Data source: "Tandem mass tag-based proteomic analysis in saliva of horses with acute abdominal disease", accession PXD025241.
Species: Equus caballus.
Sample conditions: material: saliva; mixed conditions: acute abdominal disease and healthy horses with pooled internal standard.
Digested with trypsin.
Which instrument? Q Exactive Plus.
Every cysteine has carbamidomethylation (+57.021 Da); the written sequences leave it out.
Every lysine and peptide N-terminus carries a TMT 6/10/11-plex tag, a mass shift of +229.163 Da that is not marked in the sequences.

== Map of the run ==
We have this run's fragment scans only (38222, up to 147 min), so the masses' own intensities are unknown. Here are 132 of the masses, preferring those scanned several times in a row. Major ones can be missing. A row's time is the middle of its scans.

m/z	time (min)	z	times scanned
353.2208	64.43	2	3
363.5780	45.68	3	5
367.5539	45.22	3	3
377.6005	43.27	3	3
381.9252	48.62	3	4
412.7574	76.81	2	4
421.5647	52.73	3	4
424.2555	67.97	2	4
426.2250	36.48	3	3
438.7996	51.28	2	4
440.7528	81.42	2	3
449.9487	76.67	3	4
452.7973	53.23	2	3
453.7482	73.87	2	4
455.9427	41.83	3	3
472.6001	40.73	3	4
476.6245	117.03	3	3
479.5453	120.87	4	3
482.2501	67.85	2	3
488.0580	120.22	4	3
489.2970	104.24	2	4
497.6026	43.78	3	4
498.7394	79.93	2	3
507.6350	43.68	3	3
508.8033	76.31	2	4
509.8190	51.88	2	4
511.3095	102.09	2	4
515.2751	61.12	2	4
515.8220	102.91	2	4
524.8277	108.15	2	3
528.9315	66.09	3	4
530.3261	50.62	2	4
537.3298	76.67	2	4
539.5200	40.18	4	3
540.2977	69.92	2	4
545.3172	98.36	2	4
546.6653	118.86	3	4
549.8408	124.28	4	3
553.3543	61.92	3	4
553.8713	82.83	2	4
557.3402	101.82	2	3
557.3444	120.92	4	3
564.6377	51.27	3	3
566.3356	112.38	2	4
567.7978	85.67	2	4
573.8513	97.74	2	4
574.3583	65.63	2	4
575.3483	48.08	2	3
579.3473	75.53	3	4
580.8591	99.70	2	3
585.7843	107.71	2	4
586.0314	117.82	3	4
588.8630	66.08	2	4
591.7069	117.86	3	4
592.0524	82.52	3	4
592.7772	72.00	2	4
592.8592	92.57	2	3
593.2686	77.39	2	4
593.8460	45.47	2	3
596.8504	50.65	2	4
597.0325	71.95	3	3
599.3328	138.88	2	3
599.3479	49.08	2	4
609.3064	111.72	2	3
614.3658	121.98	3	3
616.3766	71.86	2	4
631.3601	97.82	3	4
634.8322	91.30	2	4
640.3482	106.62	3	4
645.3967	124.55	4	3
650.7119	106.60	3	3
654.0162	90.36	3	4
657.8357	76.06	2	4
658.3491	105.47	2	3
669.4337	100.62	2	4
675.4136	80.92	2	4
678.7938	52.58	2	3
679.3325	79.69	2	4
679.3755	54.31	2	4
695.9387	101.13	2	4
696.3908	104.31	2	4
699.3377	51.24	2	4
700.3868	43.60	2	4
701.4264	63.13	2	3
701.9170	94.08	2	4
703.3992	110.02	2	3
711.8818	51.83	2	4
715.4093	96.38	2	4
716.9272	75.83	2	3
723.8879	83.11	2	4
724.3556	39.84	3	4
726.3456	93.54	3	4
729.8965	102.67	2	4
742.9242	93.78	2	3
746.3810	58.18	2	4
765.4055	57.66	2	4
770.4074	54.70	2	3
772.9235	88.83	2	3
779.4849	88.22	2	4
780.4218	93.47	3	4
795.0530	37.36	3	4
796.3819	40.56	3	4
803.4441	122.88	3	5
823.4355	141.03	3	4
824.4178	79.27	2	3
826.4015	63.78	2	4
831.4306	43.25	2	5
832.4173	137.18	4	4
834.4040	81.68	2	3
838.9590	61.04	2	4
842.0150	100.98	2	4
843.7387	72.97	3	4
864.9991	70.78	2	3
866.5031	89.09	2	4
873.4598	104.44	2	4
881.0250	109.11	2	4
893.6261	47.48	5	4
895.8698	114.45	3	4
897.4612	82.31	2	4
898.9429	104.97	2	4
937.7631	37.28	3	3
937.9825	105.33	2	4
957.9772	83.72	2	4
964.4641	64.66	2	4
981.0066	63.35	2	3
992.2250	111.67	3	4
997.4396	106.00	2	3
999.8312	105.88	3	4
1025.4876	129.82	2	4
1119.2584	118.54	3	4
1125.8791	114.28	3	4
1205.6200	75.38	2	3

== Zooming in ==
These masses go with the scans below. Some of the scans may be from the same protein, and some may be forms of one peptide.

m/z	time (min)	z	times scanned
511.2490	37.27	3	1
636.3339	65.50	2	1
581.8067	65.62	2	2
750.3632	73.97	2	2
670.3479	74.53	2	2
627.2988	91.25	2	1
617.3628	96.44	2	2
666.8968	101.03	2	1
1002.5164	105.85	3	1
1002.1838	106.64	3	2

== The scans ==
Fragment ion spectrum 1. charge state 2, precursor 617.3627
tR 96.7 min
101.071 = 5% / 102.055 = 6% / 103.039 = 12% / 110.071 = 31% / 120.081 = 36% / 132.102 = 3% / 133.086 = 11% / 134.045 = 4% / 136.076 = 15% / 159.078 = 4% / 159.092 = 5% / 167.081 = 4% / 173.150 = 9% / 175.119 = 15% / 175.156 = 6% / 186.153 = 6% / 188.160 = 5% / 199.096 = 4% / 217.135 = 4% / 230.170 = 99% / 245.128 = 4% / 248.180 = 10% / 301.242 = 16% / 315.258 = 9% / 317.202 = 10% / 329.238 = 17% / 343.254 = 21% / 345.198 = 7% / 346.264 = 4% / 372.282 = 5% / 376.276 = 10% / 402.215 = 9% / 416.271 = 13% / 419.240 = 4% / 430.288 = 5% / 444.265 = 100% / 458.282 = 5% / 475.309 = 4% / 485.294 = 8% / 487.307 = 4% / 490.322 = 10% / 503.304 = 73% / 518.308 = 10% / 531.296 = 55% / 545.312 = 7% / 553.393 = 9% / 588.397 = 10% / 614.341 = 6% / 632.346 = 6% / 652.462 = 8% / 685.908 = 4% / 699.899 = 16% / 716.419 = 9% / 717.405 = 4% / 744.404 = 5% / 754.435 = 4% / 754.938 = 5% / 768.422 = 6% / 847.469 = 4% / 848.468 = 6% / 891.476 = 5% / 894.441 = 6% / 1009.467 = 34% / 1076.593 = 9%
Leading candidate: LFPEVPFR, leaning, 70%
Source protein: Mucin 5AC, oligomeric mucus/gel-forming (A0A9L0SP35), if the peptide is right
Interpreted peaks:
101.071 = 5% unassigned / 102.055 = 6% imm(E) / 103.039 = 12% unassigned / 110.071 = 31% unassigned / 120.081 = 36% imm(F) / 132.102 = 3% unassigned / 133.086 = 11% unassigned / 134.045 = 4% unassigned / 136.076 = 15% unassigned / 159.078 = 4% unassigned / 159.092 = 5% unassigned / 167.081 = 4% unassigned / 173.150 = 9% unassigned / 175.119 = 15% y1 / 175.156 = 6% unassigned / 186.153 = 6% unassigned / 188.160 = 5% unassigned / 199.096 = 4% unassigned / 217.135 = 4% unassigned / 230.170 = 99% cleaved tag / 245.128 = 4% unassigned / 248.180 = 10% unassigned / 301.242 = 16% unassigned / 315.258 = 9% a1 / 317.202 = 10% unassigned / 329.238 = 17% unassigned / 343.254 = 21% b1 / 345.198 = 7% unassigned / 346.264 = 4% unassigned / 372.282 = 5% unassigned / 376.276 = 10% unassigned / 402.215 = 9% y3-NH3 / 416.271 = 13% unassigned / 419.240 = 4% y3 / 430.288 = 5% unassigned / 444.265 = 100% unassigned / 458.282 = 5% unassigned / 475.309 = 4% unassigned / 485.294 = 8% unassigned / 487.307 = 4% unassigned / 490.322 = 10% b2 / 503.304 = 73% unassigned / 518.308 = 10% y4 / 531.296 = 55% unassigned / 545.312 = 7% unassigned / 553.393 = 9% unassigned / 588.397 = 10% unassigned / 614.341 = 6% unassigned / 632.346 = 6% unassigned / 652.462 = 8% unassigned / 685.908 = 4% unassigned / 699.899 = 16% unassigned / 716.419 = 9% b4 / 717.405 = 4% unassigned / 744.404 = 5% y6 / 754.435 = 4% unassigned / 754.938 = 5% unassigned / 768.422 = 6% unassigned / 847.469 = 4% unassigned / 848.468 = 6% unassigned / 891.476 = 5% y7 / 894.441 = 6% unassigned / 1009.467 = 34% unassigned / 1076.593 = 9% unassigned

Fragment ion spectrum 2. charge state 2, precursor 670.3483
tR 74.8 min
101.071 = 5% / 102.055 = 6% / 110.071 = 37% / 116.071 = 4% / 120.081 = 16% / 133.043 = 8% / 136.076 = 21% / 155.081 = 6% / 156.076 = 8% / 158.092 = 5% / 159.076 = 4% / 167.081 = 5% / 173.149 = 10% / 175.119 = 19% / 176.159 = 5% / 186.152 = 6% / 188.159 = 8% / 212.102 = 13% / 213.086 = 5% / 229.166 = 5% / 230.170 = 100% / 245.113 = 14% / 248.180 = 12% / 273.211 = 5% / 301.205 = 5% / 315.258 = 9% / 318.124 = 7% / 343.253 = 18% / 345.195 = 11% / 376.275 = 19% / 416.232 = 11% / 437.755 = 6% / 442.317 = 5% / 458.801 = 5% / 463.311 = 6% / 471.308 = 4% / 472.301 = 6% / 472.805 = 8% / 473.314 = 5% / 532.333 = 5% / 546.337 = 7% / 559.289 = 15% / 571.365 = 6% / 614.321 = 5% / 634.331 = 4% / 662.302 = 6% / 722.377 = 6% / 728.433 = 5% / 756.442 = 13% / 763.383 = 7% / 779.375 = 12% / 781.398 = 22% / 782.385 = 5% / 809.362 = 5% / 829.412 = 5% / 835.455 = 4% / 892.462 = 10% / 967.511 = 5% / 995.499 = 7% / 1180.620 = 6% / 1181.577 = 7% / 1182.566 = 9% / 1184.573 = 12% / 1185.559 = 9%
Leading candidate: DVDYGLICR, confident, 98%
Source protein: Mucin 5AC, oligomeric mucus/gel-forming (A0A9L0SP35)
Interpreted peaks:
101.071 = 5% unassigned / 102.055 = 6% unassigned / 110.071 = 37% unassigned / 116.071 = 4% unassigned / 120.081 = 16% unassigned / 133.043 = 8% imm(C(cam)) / 136.076 = 21% imm(Y) / 155.081 = 6% unassigned / 156.076 = 8% unassigned / 158.092 = 5% y1-NH3 / 159.076 = 4% unassigned / 167.081 = 5% unassigned / 173.149 = 10% unassigned / 175.119 = 19% y1 / 176.159 = 5% unassigned / 186.152 = 6% unassigned / 188.159 = 8% unassigned / 212.102 = 13% unassigned / 213.086 = 5% unassigned / 229.166 = 5% unassigned / 230.170 = 100% cleaved tag / 245.113 = 14% unassigned / 248.180 = 12% unassigned / 273.211 = 5% unassigned / 301.205 = 5% unassigned / 315.258 = 9% unassigned / 318.124 = 7% y2-NH3 / 343.253 = 18% unassigned / 345.195 = 11% b1 / 376.275 = 19% unassigned / 416.232 = 11% unassigned / 437.755 = 6% unassigned / 442.317 = 5% unassigned / 458.801 = 5% unassigned / 463.311 = 6% unassigned / 471.308 = 4% unassigned / 472.301 = 6% unassigned / 472.805 = 8% unassigned / 473.314 = 5% unassigned / 532.333 = 5% unassigned / 546.337 = 7% unassigned / 559.289 = 15% b3 / 571.365 = 6% unassigned / 614.321 = 5% unassigned / 634.331 = 4% unassigned / 662.302 = 6% unassigned / 722.377 = 6% unassigned / 728.433 = 5% unassigned / 756.442 = 13% unassigned / 763.383 = 7% unassigned / 779.375 = 12% b5 / 781.398 = 22% y6 / 782.385 = 5% unassigned / 809.362 = 5% unassigned / 829.412 = 5% unassigned / 835.455 = 4% unassigned / 892.462 = 10% b6 / 967.511 = 5% unassigned / 995.499 = 7% y8 / 1180.620 = 6% unassigned / 1181.577 = 7% unassigned / 1182.566 = 9% unassigned / 1184.573 = 12% unassigned / 1185.559 = 9% unassigned

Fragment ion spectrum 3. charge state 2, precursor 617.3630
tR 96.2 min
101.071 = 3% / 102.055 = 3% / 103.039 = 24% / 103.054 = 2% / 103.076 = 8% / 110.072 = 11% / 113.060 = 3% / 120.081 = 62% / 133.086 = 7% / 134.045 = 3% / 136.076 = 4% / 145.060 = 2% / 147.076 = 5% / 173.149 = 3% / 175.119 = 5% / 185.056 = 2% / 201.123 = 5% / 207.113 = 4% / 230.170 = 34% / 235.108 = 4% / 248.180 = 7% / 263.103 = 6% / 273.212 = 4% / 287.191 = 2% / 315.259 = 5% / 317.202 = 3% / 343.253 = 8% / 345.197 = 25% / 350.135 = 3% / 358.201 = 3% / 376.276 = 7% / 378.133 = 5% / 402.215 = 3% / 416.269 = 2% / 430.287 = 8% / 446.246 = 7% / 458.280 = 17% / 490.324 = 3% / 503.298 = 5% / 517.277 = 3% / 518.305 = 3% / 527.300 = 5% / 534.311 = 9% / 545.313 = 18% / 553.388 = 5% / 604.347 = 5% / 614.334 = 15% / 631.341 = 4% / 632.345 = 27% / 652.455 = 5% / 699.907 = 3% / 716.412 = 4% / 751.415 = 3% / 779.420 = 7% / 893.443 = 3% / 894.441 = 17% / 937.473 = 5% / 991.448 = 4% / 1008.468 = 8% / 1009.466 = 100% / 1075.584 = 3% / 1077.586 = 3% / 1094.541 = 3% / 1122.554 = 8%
Leading candidate: LFPEVPFR, doubtful, 30%
Source protein: Mucin 5AC, oligomeric mucus/gel-forming (A0A9L0SP35), if the peptide is right
Interpreted peaks:
101.071 = 3% unassigned / 102.055 = 3% imm(E) / 103.039 = 24% unassigned / 103.054 = 2% unassigned / 103.076 = 8% unassigned / 110.072 = 11% unassigned / 113.060 = 3% unassigned / 120.081 = 62% imm(F) / 133.086 = 7% unassigned / 134.045 = 3% unassigned / 136.076 = 4% unassigned / 145.060 = 2% unassigned / 147.076 = 5% unassigned / 173.149 = 3% unassigned / 175.119 = 5% y1 / 185.056 = 2% unassigned / 201.123 = 5% unassigned / 207.113 = 4% unassigned / 230.170 = 34% cleaved tag / 235.108 = 4% unassigned / 248.180 = 7% unassigned / 263.103 = 6% unassigned / 273.212 = 4% unassigned / 287.191 = 2% unassigned / 315.259 = 5% a1 / 317.202 = 3% unassigned / 343.253 = 8% b1 / 345.197 = 25% unassigned / 350.135 = 3% unassigned / 358.201 = 3% unassigned / 376.276 = 7% unassigned / 378.133 = 5% unassigned / 402.215 = 3% y3-NH3 / 416.269 = 2% unassigned / 430.287 = 8% unassigned / 446.246 = 7% y7++ / 458.280 = 17% unassigned / 490.324 = 3% b2 / 503.298 = 5% unassigned / 517.277 = 3% unassigned / 518.305 = 3% y4 / 527.300 = 5% unassigned / 534.311 = 9% unassigned / 545.313 = 18% unassigned / 553.388 = 5% unassigned / 604.347 = 5% unassigned / 614.334 = 15% unassigned / 631.341 = 4% unassigned / 632.345 = 27% unassigned / 652.455 = 5% unassigned / 699.907 = 3% unassigned / 716.412 = 4% b4 / 751.415 = 3% unassigned / 779.420 = 7% unassigned / 893.443 = 3% unassigned / 894.441 = 17% unassigned / 937.473 = 5% unassigned / 991.448 = 4% unassigned / 1008.468 = 8% unassigned / 1009.466 = 100% unassigned / 1075.584 = 3% unassigned / 1077.586 = 3% unassigned / 1094.541 = 3% unassigned / 1122.554 = 8% unassigned

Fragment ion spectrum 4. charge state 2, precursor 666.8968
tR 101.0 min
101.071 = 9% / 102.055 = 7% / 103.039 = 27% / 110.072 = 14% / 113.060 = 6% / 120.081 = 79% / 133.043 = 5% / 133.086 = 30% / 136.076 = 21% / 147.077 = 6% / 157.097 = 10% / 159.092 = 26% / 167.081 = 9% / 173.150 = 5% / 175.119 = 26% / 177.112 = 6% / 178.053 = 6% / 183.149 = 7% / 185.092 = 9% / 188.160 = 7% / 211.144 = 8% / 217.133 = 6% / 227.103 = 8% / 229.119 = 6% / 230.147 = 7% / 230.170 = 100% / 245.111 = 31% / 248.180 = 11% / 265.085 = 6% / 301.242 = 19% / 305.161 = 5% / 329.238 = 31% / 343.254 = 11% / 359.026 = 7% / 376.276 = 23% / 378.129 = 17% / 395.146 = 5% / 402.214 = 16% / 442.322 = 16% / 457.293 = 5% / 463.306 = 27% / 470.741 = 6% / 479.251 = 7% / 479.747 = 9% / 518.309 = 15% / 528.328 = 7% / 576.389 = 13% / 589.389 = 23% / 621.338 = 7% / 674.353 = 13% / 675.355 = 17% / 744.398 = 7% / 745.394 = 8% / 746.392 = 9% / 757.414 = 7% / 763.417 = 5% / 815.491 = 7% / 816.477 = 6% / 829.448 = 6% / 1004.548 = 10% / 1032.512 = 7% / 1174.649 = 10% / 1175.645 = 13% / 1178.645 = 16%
Leading candidate: VLFPEVPFR, confident, 98%
Source protein: Mucin 5AC, oligomeric mucus/gel-forming (A0A9L0SP35)
Interpreted peaks:
101.071 = 9% unassigned / 102.055 = 7% imm(E) / 103.039 = 27% unassigned / 110.072 = 14% unassigned / 113.060 = 6% unassigned / 120.081 = 79% imm(F) / 133.043 = 5% unassigned / 133.086 = 30% unassigned / 136.076 = 21% unassigned / 147.077 = 6% unassigned / 157.097 = 10% unassigned / 159.092 = 26% unassigned / 167.081 = 9% unassigned / 173.150 = 5% unassigned / 175.119 = 26% y1 / 177.112 = 6% unassigned / 178.053 = 6% unassigned / 183.149 = 7% unassigned / 185.092 = 9% unassigned / 188.160 = 7% unassigned / 211.144 = 8% unassigned / 217.133 = 6% unassigned / 227.103 = 8% unassigned / 229.119 = 6% unassigned / 230.147 = 7% unassigned / 230.170 = 100% cleaved tag / 245.111 = 31% unassigned / 248.180 = 11% unassigned / 265.085 = 6% unassigned / 301.242 = 19% a1 / 305.161 = 5% y2-NH3 / 329.238 = 31% b1 / 343.254 = 11% unassigned / 359.026 = 7% unassigned / 376.276 = 23% unassigned / 378.129 = 17% unassigned / 395.146 = 5% unassigned / 402.214 = 16% y3-NH3 / 442.322 = 16% b2 / 457.293 = 5% unassigned / 463.306 = 27% unassigned / 470.741 = 6% unassigned / 479.251 = 7% unassigned / 479.747 = 9% unassigned / 518.309 = 15% y4 / 528.328 = 7% unassigned / 576.389 = 13% unassigned / 589.389 = 23% b3 / 621.338 = 7% unassigned / 674.353 = 13% unassigned / 675.355 = 17% unassigned / 744.398 = 7% y6 / 745.394 = 8% unassigned / 746.392 = 9% unassigned / 757.414 = 7% unassigned / 763.417 = 5% unassigned / 815.491 = 7% b5 / 816.477 = 6% unassigned / 829.448 = 6% unassigned / 1004.548 = 10% y8 / 1032.512 = 7% unassigned / 1174.649 = 10% unassigned / 1175.645 = 13% unassigned / 1178.645 = 16% unassigned

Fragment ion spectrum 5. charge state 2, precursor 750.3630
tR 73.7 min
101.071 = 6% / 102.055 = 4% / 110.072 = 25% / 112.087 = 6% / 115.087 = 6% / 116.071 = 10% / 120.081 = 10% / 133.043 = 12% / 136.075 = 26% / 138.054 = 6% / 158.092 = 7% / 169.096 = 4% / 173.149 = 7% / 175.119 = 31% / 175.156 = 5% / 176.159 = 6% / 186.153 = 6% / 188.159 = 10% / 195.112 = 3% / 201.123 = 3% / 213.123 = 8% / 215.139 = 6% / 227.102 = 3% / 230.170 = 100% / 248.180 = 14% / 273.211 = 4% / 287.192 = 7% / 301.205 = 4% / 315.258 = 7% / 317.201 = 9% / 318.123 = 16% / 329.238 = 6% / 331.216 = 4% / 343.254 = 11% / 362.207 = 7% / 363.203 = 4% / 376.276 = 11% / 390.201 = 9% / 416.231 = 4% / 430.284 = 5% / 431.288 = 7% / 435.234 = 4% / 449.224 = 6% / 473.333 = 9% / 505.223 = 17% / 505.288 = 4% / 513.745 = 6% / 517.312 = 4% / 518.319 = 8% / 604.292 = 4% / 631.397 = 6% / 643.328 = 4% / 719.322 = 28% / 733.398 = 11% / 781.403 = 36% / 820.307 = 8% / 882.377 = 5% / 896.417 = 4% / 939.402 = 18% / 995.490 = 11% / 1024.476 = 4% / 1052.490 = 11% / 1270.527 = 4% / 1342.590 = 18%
Against scan 2, the neutral mass is about 160.03 Da heavier. Recurring here: scan 2's y1, y6 and y8. Moved by the same mass: that scan's b1 to 505.223 (b2 here), b3 to 719.322 (b4 here), b5 to 939.402 (b6 here), b6 to 1052.490 (b7 here).
Leading candidate: CDVDYGLICR, confident, 99%
Source protein: Mucin 5AC, oligomeric mucus/gel-forming (A0A9L0SP35)
Interpreted peaks:
101.071 = 6% unassigned / 102.055 = 4% unassigned / 110.072 = 25% unassigned / 112.087 = 6% imm(R-NH3) / 115.087 = 6% unassigned / 116.071 = 10% unassigned / 120.081 = 10% unassigned / 133.043 = 12% imm(C(cam)) / 136.075 = 26% imm(Y) / 138.054 = 6% unassigned / 158.092 = 7% y1-NH3 / 169.096 = 4% unassigned / 173.149 = 7% unassigned / 175.119 = 31% y1 / 175.156 = 5% unassigned / 176.159 = 6% unassigned / 186.153 = 6% unassigned / 188.159 = 10% unassigned / 195.112 = 3% unassigned / 201.123 = 3% unassigned / 213.123 = 8% unassigned / 215.139 = 6% unassigned / 227.102 = 3% unassigned / 230.170 = 100% cleaved tag / 248.180 = 14% unassigned / 273.211 = 4% unassigned / 287.192 = 7% unassigned / 301.205 = 4% unassigned / 315.258 = 7% unassigned / 317.201 = 9% unassigned / 318.123 = 16% y2-NH3 / 329.238 = 6% unassigned / 331.216 = 4% unassigned / 343.254 = 11% unassigned / 362.207 = 7% a1 / 363.203 = 4% unassigned / 376.276 = 11% unassigned / 390.201 = 9% b1 / 416.231 = 4% unassigned / 430.284 = 5% unassigned / 431.288 = 7% unassigned / 435.234 = 4% unassigned / 449.224 = 6% unassigned / 473.333 = 9% unassigned / 505.223 = 17% b2 / 505.288 = 4% unassigned / 513.745 = 6% unassigned / 517.312 = 4% unassigned / 518.319 = 8% unassigned / 604.292 = 4% b3 / 631.397 = 6% unassigned / 643.328 = 4% unassigned / 719.322 = 28% b4 / 733.398 = 11% unassigned / 781.403 = 36% y6 / 820.307 = 8% unassigned / 882.377 = 5% b5 / 896.417 = 4% y7 / 939.402 = 18% b6 / 995.490 = 11% y8 / 1024.476 = 4% unassigned / 1052.490 = 11% b7 / 1270.527 = 4% unassigned / 1342.590 = 18% unassigned

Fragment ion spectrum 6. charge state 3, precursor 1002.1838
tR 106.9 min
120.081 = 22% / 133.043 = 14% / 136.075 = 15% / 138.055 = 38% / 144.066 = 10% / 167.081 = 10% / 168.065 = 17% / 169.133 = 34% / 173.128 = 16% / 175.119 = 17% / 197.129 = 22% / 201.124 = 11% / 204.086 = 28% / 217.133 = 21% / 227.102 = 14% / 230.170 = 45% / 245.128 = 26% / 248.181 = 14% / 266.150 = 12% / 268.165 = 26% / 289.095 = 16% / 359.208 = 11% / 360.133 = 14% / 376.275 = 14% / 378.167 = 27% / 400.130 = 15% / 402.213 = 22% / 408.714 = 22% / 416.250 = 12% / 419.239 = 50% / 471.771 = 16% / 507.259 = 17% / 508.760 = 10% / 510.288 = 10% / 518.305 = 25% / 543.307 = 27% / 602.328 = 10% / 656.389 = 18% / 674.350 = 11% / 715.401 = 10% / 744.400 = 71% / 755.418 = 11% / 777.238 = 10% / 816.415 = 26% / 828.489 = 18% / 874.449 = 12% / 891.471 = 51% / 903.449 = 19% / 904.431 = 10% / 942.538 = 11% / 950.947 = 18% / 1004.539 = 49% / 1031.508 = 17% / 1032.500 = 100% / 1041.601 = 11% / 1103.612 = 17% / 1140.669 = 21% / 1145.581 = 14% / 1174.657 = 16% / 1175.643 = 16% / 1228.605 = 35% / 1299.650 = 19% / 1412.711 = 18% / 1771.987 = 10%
Leading candidate: AGGQLCSEPVAIECQAVLFPEVPFR as its M+1 isotope, confident, 99%
Source protein: Mucin 5AC, oligomeric mucus/gel-forming (A0A9L0SP35)
Interpreted peaks:
120.081 = 22% imm(F) / 133.043 = 14% imm(C(cam)) / 136.075 = 15% unassigned / 138.055 = 38% unassigned / 144.066 = 10% unassigned / 167.081 = 10% unassigned / 168.065 = 17% unassigned / 169.133 = 34% PV-CO internal / 173.128 = 16% unassigned / 175.119 = 17% y1 / 197.129 = 22% PV internal / 201.124 = 11% unassigned / 204.086 = 28% unassigned / 217.133 = 21% FP-CO internal / 227.102 = 14% EP internal / 230.170 = 45% cleaved tag / 245.128 = 26% FP internal / 248.181 = 14% unassigned / 266.150 = 12% unassigned / 268.165 = 26% PVA internal / 289.095 = 16% CQ internal / 359.208 = 11% unassigned / 360.133 = 14% CQA internal / 376.275 = 14% unassigned / 378.167 = 27% unassigned / 400.130 = 15% unassigned / 402.213 = 22% y3-NH3 / 408.714 = 22% unassigned / 416.250 = 12% unassigned / 419.239 = 50% y3 / 471.771 = 16% unassigned / 507.259 = 17% unassigned / 508.760 = 10% unassigned / 510.288 = 10% PVAIE internal / 518.305 = 25% y4 / 543.307 = 27% b4 / 602.328 = 10% unassigned / 656.389 = 18% b5 / 674.350 = 11% unassigned / 715.401 = 10% unassigned / 744.400 = 71% y6 / 755.418 = 11% unassigned / 777.238 = 10% unassigned / 816.415 = 26% b6 / 828.489 = 18% unassigned / 874.449 = 12% y7-NH3 / 891.471 = 51% y7 / 903.449 = 19% b7 / 904.431 = 10% unassigned / 942.538 = 11% unassigned / 950.947 = 18% unassigned / 1004.539 = 49% y8 / 1031.508 = 17% unassigned / 1032.500 = 100% b8 / 1041.601 = 11% unassigned / 1103.612 = 17% y9 / 1140.669 = 21% unassigned / 1145.581 = 14% unassigned / 1174.657 = 16% y10 / 1175.643 = 16% unassigned / 1228.605 = 35% b10 / 1299.650 = 19% b11 / 1412.711 = 18% b12 / 1771.987 = 10% unassigned

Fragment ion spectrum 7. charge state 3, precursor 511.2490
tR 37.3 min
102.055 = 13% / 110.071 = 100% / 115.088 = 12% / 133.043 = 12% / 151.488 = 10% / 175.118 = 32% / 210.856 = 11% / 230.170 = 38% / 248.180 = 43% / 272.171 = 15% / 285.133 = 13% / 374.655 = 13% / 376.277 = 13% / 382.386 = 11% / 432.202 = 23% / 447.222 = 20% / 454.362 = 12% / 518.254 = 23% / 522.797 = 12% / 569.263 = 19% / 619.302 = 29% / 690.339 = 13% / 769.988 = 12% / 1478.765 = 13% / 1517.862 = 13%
Leading candidate: CGATAATTHCPR, confident, 99%
Source protein: Mucin 5AC, oligomeric mucus/gel-forming (A0A9L0SP35)
Interpreted peaks:
102.055 = 13% unassigned / 110.071 = 100% imm(H) / 115.088 = 12% unassigned / 133.043 = 12% imm(C(cam)) / 151.488 = 10% unassigned / 175.118 = 32% y1 / 210.856 = 11% unassigned / 230.170 = 38% cleaved tag / 248.180 = 43% unassigned / 272.171 = 15% y2 / 285.133 = 13% y4++ / 374.655 = 13% unassigned / 376.277 = 13% unassigned / 382.386 = 11% unassigned / 432.202 = 23% y3 / 447.222 = 20% b2 / 454.362 = 12% unassigned / 518.254 = 23% b3 / 522.797 = 12% unassigned / 569.263 = 19% y4 / 619.302 = 29% b4 / 690.339 = 13% b5 / 769.988 = 12% unassigned / 1478.765 = 13% unassigned / 1517.862 = 13% unassigned

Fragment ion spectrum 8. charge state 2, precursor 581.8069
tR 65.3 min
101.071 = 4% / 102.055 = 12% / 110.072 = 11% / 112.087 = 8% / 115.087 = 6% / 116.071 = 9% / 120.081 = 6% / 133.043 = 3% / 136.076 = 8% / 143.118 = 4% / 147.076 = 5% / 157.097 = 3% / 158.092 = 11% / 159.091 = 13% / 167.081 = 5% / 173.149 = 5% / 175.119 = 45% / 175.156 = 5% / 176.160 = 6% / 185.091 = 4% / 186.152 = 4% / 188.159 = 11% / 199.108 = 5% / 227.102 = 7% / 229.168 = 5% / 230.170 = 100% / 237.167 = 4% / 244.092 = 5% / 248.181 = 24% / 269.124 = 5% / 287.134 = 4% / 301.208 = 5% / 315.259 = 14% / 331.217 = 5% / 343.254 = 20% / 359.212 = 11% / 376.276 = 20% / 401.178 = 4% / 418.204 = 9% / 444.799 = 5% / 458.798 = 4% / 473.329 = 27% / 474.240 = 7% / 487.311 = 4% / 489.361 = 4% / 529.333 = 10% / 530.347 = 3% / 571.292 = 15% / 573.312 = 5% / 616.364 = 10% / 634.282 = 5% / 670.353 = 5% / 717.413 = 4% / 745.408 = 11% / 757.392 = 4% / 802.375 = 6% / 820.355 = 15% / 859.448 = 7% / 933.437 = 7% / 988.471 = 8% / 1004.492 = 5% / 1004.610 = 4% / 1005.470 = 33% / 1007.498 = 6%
Leading candidate: LWSENER, confident, 99%
Source protein: Mucin 5AC, oligomeric mucus/gel-forming (A0A9L0SP35)
Interpreted peaks:
101.071 = 4% unassigned / 102.055 = 12% imm(E) / 110.072 = 11% unassigned / 112.087 = 8% imm(R-NH3) / 115.087 = 6% unassigned / 116.071 = 9% unassigned / 120.081 = 6% unassigned / 133.043 = 3% unassigned / 136.076 = 8% unassigned / 143.118 = 4% unassigned / 147.076 = 5% unassigned / 157.097 = 3% unassigned / 158.092 = 11% y1-NH3 / 159.091 = 13% imm(W) / 167.081 = 5% unassigned / 173.149 = 5% unassigned / 175.119 = 45% y1 / 175.156 = 5% unassigned / 176.160 = 6% unassigned / 185.091 = 4% unassigned / 186.152 = 4% unassigned / 188.159 = 11% unassigned / 199.108 = 5% unassigned / 227.102 = 7% unassigned / 229.168 = 5% unassigned / 230.170 = 100% cleaved tag / 237.167 = 4% unassigned / 244.092 = 5% unassigned / 248.181 = 24% unassigned / 269.124 = 5% unassigned / 287.134 = 4% y2-NH3 / 301.208 = 5% unassigned / 315.259 = 14% a1 / 331.217 = 5% unassigned / 343.254 = 20% b1 / 359.212 = 11% unassigned / 376.276 = 20% unassigned / 401.178 = 4% y3-NH3 / 418.204 = 9% y3 / 444.799 = 5% unassigned / 458.798 = 4% unassigned / 473.329 = 27% unassigned / 474.240 = 7% unassigned / 487.311 = 4% unassigned / 489.361 = 4% unassigned / 529.333 = 10% b2 / 530.347 = 3% unassigned / 571.292 = 15% unassigned / 573.312 = 5% unassigned / 616.364 = 10% b3 / 634.282 = 5% y5 / 670.353 = 5% unassigned / 717.413 = 4% a4 / 745.408 = 11% b4 / 757.392 = 4% unassigned / 802.375 = 6% unassigned / 820.355 = 15% y6 / 859.448 = 7% b5 / 933.437 = 7% unassigned / 988.471 = 8% unassigned / 1004.492 = 5% unassigned / 1004.610 = 4% unassigned / 1005.470 = 33% unassigned / 1007.498 = 6% unassigned

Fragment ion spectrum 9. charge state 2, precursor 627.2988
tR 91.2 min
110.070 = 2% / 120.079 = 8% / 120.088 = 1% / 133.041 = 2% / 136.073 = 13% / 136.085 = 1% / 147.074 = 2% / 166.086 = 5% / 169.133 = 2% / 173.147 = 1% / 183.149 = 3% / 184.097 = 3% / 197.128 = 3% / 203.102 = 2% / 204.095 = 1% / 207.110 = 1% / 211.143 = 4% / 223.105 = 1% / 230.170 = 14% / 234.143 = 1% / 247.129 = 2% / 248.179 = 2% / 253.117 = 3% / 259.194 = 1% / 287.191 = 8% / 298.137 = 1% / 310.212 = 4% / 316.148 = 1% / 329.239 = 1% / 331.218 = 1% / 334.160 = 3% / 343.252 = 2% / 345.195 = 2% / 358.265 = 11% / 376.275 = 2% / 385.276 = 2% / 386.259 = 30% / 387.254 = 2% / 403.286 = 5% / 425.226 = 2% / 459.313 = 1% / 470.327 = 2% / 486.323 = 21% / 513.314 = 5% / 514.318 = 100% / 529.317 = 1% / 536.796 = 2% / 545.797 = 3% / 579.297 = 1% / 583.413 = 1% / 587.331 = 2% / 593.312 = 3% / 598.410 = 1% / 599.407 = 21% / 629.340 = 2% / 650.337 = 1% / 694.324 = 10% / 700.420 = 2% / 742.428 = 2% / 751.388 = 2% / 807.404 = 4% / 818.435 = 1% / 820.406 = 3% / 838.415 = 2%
Leading candidate: TFDGTSYSF, fairly confident, 90%
Source protein: Mucin 5AC, oligomeric mucus/gel-forming (A0A9L0SP35)
Interpreted peaks:
110.070 = 2% unassigned / 120.079 = 8% imm(F) / 120.088 = 1% unassigned / 133.041 = 2% unassigned / 136.073 = 13% imm(Y) / 136.085 = 1% unassigned / 147.074 = 2% unassigned / 166.086 = 5% y1 / 169.133 = 2% unassigned / 173.147 = 1% unassigned / 183.149 = 3% unassigned / 184.097 = 3% unassigned / 197.128 = 3% unassigned / 203.102 = 2% unassigned / 204.095 = 1% unassigned / 207.110 = 1% unassigned / 211.143 = 4% unassigned / 223.105 = 1% unassigned / 230.170 = 14% cleaved tag / 234.143 = 1% unassigned / 247.129 = 2% unassigned / 248.179 = 2% unassigned / 253.117 = 3% y2 / 259.194 = 1% unassigned / 287.191 = 8% unassigned / 298.137 = 1% unassigned / 310.212 = 4% unassigned / 316.148 = 1% unassigned / 329.239 = 1% unassigned / 331.218 = 1% b1 / 334.160 = 3% unassigned / 343.252 = 2% unassigned / 345.195 = 2% unassigned / 358.265 = 11% unassigned / 376.275 = 2% unassigned / 385.276 = 2% unassigned / 386.259 = 30% unassigned / 387.254 = 2% unassigned / 403.286 = 5% unassigned / 425.226 = 2% unassigned / 459.313 = 1% unassigned / 470.327 = 2% unassigned / 486.323 = 21% unassigned / 513.314 = 5% unassigned / 514.318 = 100% unassigned / 529.317 = 1% unassigned / 536.796 = 2% unassigned / 545.797 = 3% unassigned / 579.297 = 1% unassigned / 583.413 = 1% unassigned / 587.331 = 2% unassigned / 593.312 = 3% b3 / 598.410 = 1% unassigned / 599.407 = 21% unassigned / 629.340 = 2% unassigned / 650.337 = 1% b4 / 694.324 = 10% unassigned / 700.420 = 2% unassigned / 742.428 = 2% unassigned / 751.388 = 2% b5 / 807.404 = 4% unassigned / 818.435 = 1% unassigned / 820.406 = 3% b6-H2O / 838.415 = 2% b6

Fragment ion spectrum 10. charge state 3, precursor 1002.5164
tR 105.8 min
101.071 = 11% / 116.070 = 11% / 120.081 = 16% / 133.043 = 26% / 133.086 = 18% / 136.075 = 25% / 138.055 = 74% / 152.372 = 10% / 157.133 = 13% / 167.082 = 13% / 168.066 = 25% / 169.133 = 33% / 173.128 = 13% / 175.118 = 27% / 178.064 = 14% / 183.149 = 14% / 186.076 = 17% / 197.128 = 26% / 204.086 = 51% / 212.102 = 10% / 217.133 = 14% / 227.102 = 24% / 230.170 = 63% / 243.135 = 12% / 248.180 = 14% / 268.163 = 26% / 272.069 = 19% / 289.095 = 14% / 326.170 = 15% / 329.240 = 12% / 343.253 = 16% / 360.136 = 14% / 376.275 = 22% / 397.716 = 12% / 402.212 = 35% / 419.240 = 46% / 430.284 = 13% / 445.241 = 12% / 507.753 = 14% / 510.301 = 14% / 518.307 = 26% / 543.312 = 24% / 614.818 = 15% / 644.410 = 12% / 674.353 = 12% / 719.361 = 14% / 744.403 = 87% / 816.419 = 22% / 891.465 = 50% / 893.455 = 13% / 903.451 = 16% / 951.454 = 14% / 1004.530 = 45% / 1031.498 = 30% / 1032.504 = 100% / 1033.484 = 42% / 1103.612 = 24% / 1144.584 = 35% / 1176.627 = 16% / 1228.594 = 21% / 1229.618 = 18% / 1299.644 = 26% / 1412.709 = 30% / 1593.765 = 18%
Leading candidate: AGGQLCSEPVAIECQAVLFPEVPFR as its M+2 isotope, fairly confident, 90%
Source protein: Mucin 5AC, oligomeric mucus/gel-forming (A0A9L0SP35)
Interpreted peaks:
101.071 = 11% imm(Q) / 116.070 = 11% unassigned / 120.081 = 16% imm(F) / 133.043 = 26% imm(C(cam)) / 133.086 = 18% unassigned / 136.075 = 25% unassigned / 138.055 = 74% unassigned / 152.372 = 10% unassigned / 157.133 = 13% unassigned / 167.082 = 13% unassigned / 168.066 = 25% unassigned / 169.133 = 33% unassigned / 173.128 = 13% unassigned / 175.118 = 27% y1 / 178.064 = 14% unassigned / 183.149 = 14% unassigned / 186.076 = 17% unassigned / 197.128 = 26% unassigned / 204.086 = 51% unassigned / 212.102 = 10% unassigned / 217.133 = 14% unassigned / 227.102 = 24% unassigned / 230.170 = 63% cleaved tag / 243.135 = 12% unassigned / 248.180 = 14% unassigned / 268.163 = 26% PVA internal / 272.069 = 19% unassigned / 289.095 = 14% unassigned / 326.170 = 15% EPV internal / 329.240 = 12% unassigned / 343.253 = 16% unassigned / 360.136 = 14% unassigned / 376.275 = 22% unassigned / 397.716 = 12% unassigned / 402.212 = 35% y3-NH3 / 419.240 = 46% y3 / 430.284 = 13% unassigned / 445.241 = 12% unassigned / 507.753 = 14% unassigned / 510.301 = 14% unassigned / 518.307 = 26% y4 / 543.312 = 24% b4 / 614.818 = 15% unassigned / 644.410 = 12% unassigned / 674.353 = 12% unassigned / 719.361 = 14% unassigned / 744.403 = 87% y6 / 816.419 = 22% b6 / 891.465 = 50% y7 / 893.455 = 13% unassigned / 903.451 = 16% b7 / 951.454 = 14% unassigned / 1004.530 = 45% unassigned / 1031.498 = 30% unassigned / 1032.504 = 100% b8 / 1033.484 = 42% unassigned / 1103.612 = 24% y9 / 1144.584 = 35% unassigned / 1176.627 = 16% unassigned / 1228.594 = 21% unassigned / 1229.618 = 18% unassigned / 1299.644 = 26% b11 / 1412.709 = 30% unassigned / 1593.765 = 18% unassigned

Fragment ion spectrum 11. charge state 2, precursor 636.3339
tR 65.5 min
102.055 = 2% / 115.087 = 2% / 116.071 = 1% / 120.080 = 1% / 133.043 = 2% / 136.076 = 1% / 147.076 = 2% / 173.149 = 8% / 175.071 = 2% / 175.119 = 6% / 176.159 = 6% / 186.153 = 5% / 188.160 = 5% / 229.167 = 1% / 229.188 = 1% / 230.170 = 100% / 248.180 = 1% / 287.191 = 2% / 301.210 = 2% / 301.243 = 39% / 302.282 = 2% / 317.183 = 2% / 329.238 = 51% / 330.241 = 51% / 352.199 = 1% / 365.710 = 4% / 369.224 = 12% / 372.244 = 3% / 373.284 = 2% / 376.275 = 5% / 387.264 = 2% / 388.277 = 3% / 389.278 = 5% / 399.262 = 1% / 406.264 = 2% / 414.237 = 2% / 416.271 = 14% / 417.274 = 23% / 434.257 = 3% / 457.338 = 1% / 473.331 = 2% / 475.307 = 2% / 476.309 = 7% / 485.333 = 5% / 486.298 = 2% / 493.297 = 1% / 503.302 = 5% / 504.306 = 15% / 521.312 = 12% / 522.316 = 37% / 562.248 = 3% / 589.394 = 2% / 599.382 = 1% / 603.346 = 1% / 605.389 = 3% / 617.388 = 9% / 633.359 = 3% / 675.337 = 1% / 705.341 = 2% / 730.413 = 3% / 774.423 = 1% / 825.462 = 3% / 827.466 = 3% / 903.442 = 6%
Leading candidate: GCDLIDPPR, tentative, 55%
Source protein: Mucin 5AC, oligomeric mucus/gel-forming (A0A9L0SP35), if the peptide is right
Interpreted peaks:
102.055 = 2% unassigned / 115.087 = 2% unassigned / 116.071 = 1% unassigned / 120.080 = 1% unassigned / 133.043 = 2% imm(C(cam)) / 136.076 = 1% unassigned / 147.076 = 2% unassigned / 173.149 = 8% unassigned / 175.071 = 2% unassigned / 175.119 = 6% y1 / 176.159 = 6% unassigned / 186.153 = 5% unassigned / 188.160 = 5% unassigned / 229.167 = 1% unassigned / 229.188 = 1% unassigned / 230.170 = 100% cleaved tag / 248.180 = 1% unassigned / 287.191 = 2% b1 / 301.210 = 2% unassigned / 301.243 = 39% unassigned / 302.282 = 2% unassigned / 317.183 = 2% unassigned / 329.238 = 51% unassigned / 330.241 = 51% unassigned / 352.199 = 1% y3-NH3 / 365.710 = 4% unassigned / 369.224 = 12% y3 / 372.244 = 3% unassigned / 373.284 = 2% unassigned / 376.275 = 5% unassigned / 387.264 = 2% unassigned / 388.277 = 3% unassigned / 389.278 = 5% unassigned / 399.262 = 1% unassigned / 406.264 = 2% unassigned / 414.237 = 2% unassigned / 416.271 = 14% unassigned / 417.274 = 23% unassigned / 434.257 = 3% unassigned / 457.338 = 1% unassigned / 473.331 = 2% unassigned / 475.307 = 2% unassigned / 476.309 = 7% unassigned / 485.333 = 5% unassigned / 486.298 = 2% unassigned / 493.297 = 1% unassigned / 503.302 = 5% unassigned / 504.306 = 15% unassigned / 521.312 = 12% unassigned / 522.316 = 37% unassigned / 562.248 = 3% b3 / 589.394 = 2% unassigned / 599.382 = 1% unassigned / 603.346 = 1% unassigned / 605.389 = 3% unassigned / 617.388 = 9% unassigned / 633.359 = 3% unassigned / 675.337 = 1% b4 / 705.341 = 2% unassigned / 730.413 = 3% unassigned / 774.423 = 1% unassigned / 825.462 = 3% unassigned / 827.466 = 3% unassigned / 903.442 = 6% b6

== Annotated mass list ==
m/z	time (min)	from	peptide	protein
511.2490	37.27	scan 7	CGATAATTHCPR	Mucin 5AC, oligomeric mucus/gel-forming (A0A9L0SP35)
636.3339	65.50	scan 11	GCDLIDPPR (uncertain)	Mucin 5AC, oligomeric mucus/gel-forming (A0A9L0SP35), if the peptide is right
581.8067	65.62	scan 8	LWSENER	Mucin 5AC, oligomeric mucus/gel-forming (A0A9L0SP35)
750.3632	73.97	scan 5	CDVDYGLICR	Mucin 5AC, oligomeric mucus/gel-forming (A0A9L0SP35)
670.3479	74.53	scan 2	DVDYGLICR	Mucin 5AC, oligomeric mucus/gel-forming (A0A9L0SP35)
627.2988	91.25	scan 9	TFDGTSYSF	Mucin 5AC, oligomeric mucus/gel-forming (A0A9L0SP35)
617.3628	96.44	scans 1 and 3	LFPEVPFR (uncertain)	Mucin 5AC, oligomeric mucus/gel-forming (A0A9L0SP35), if the peptide is right
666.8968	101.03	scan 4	VLFPEVPFR	Mucin 5AC, oligomeric mucus/gel-forming (A0A9L0SP35)
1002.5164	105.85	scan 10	AGGQLCSEPVAIECQAVLFPEVPFR as its M+2 isotope	Mucin 5AC, oligomeric mucus/gel-forming (A0A9L0SP35)
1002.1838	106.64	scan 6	AGGQLCSEPVAIECQAVLFPEVPFR as its M+1 isotope	Mucin 5AC, oligomeric mucus/gel-forming (A0A9L0SP35)

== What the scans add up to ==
- Scans 2, 4, 5, 6, 7, 8, 9 and 10: 7 peptides of Mucin 5AC, oligomeric mucus/gel-forming (A0A9L0SP35). These scans cover residues 477-501, 509-518, 819-825, 846-854 and 882-893 of its 1516 residues. Scans 1, 3 and 11 may belong here too.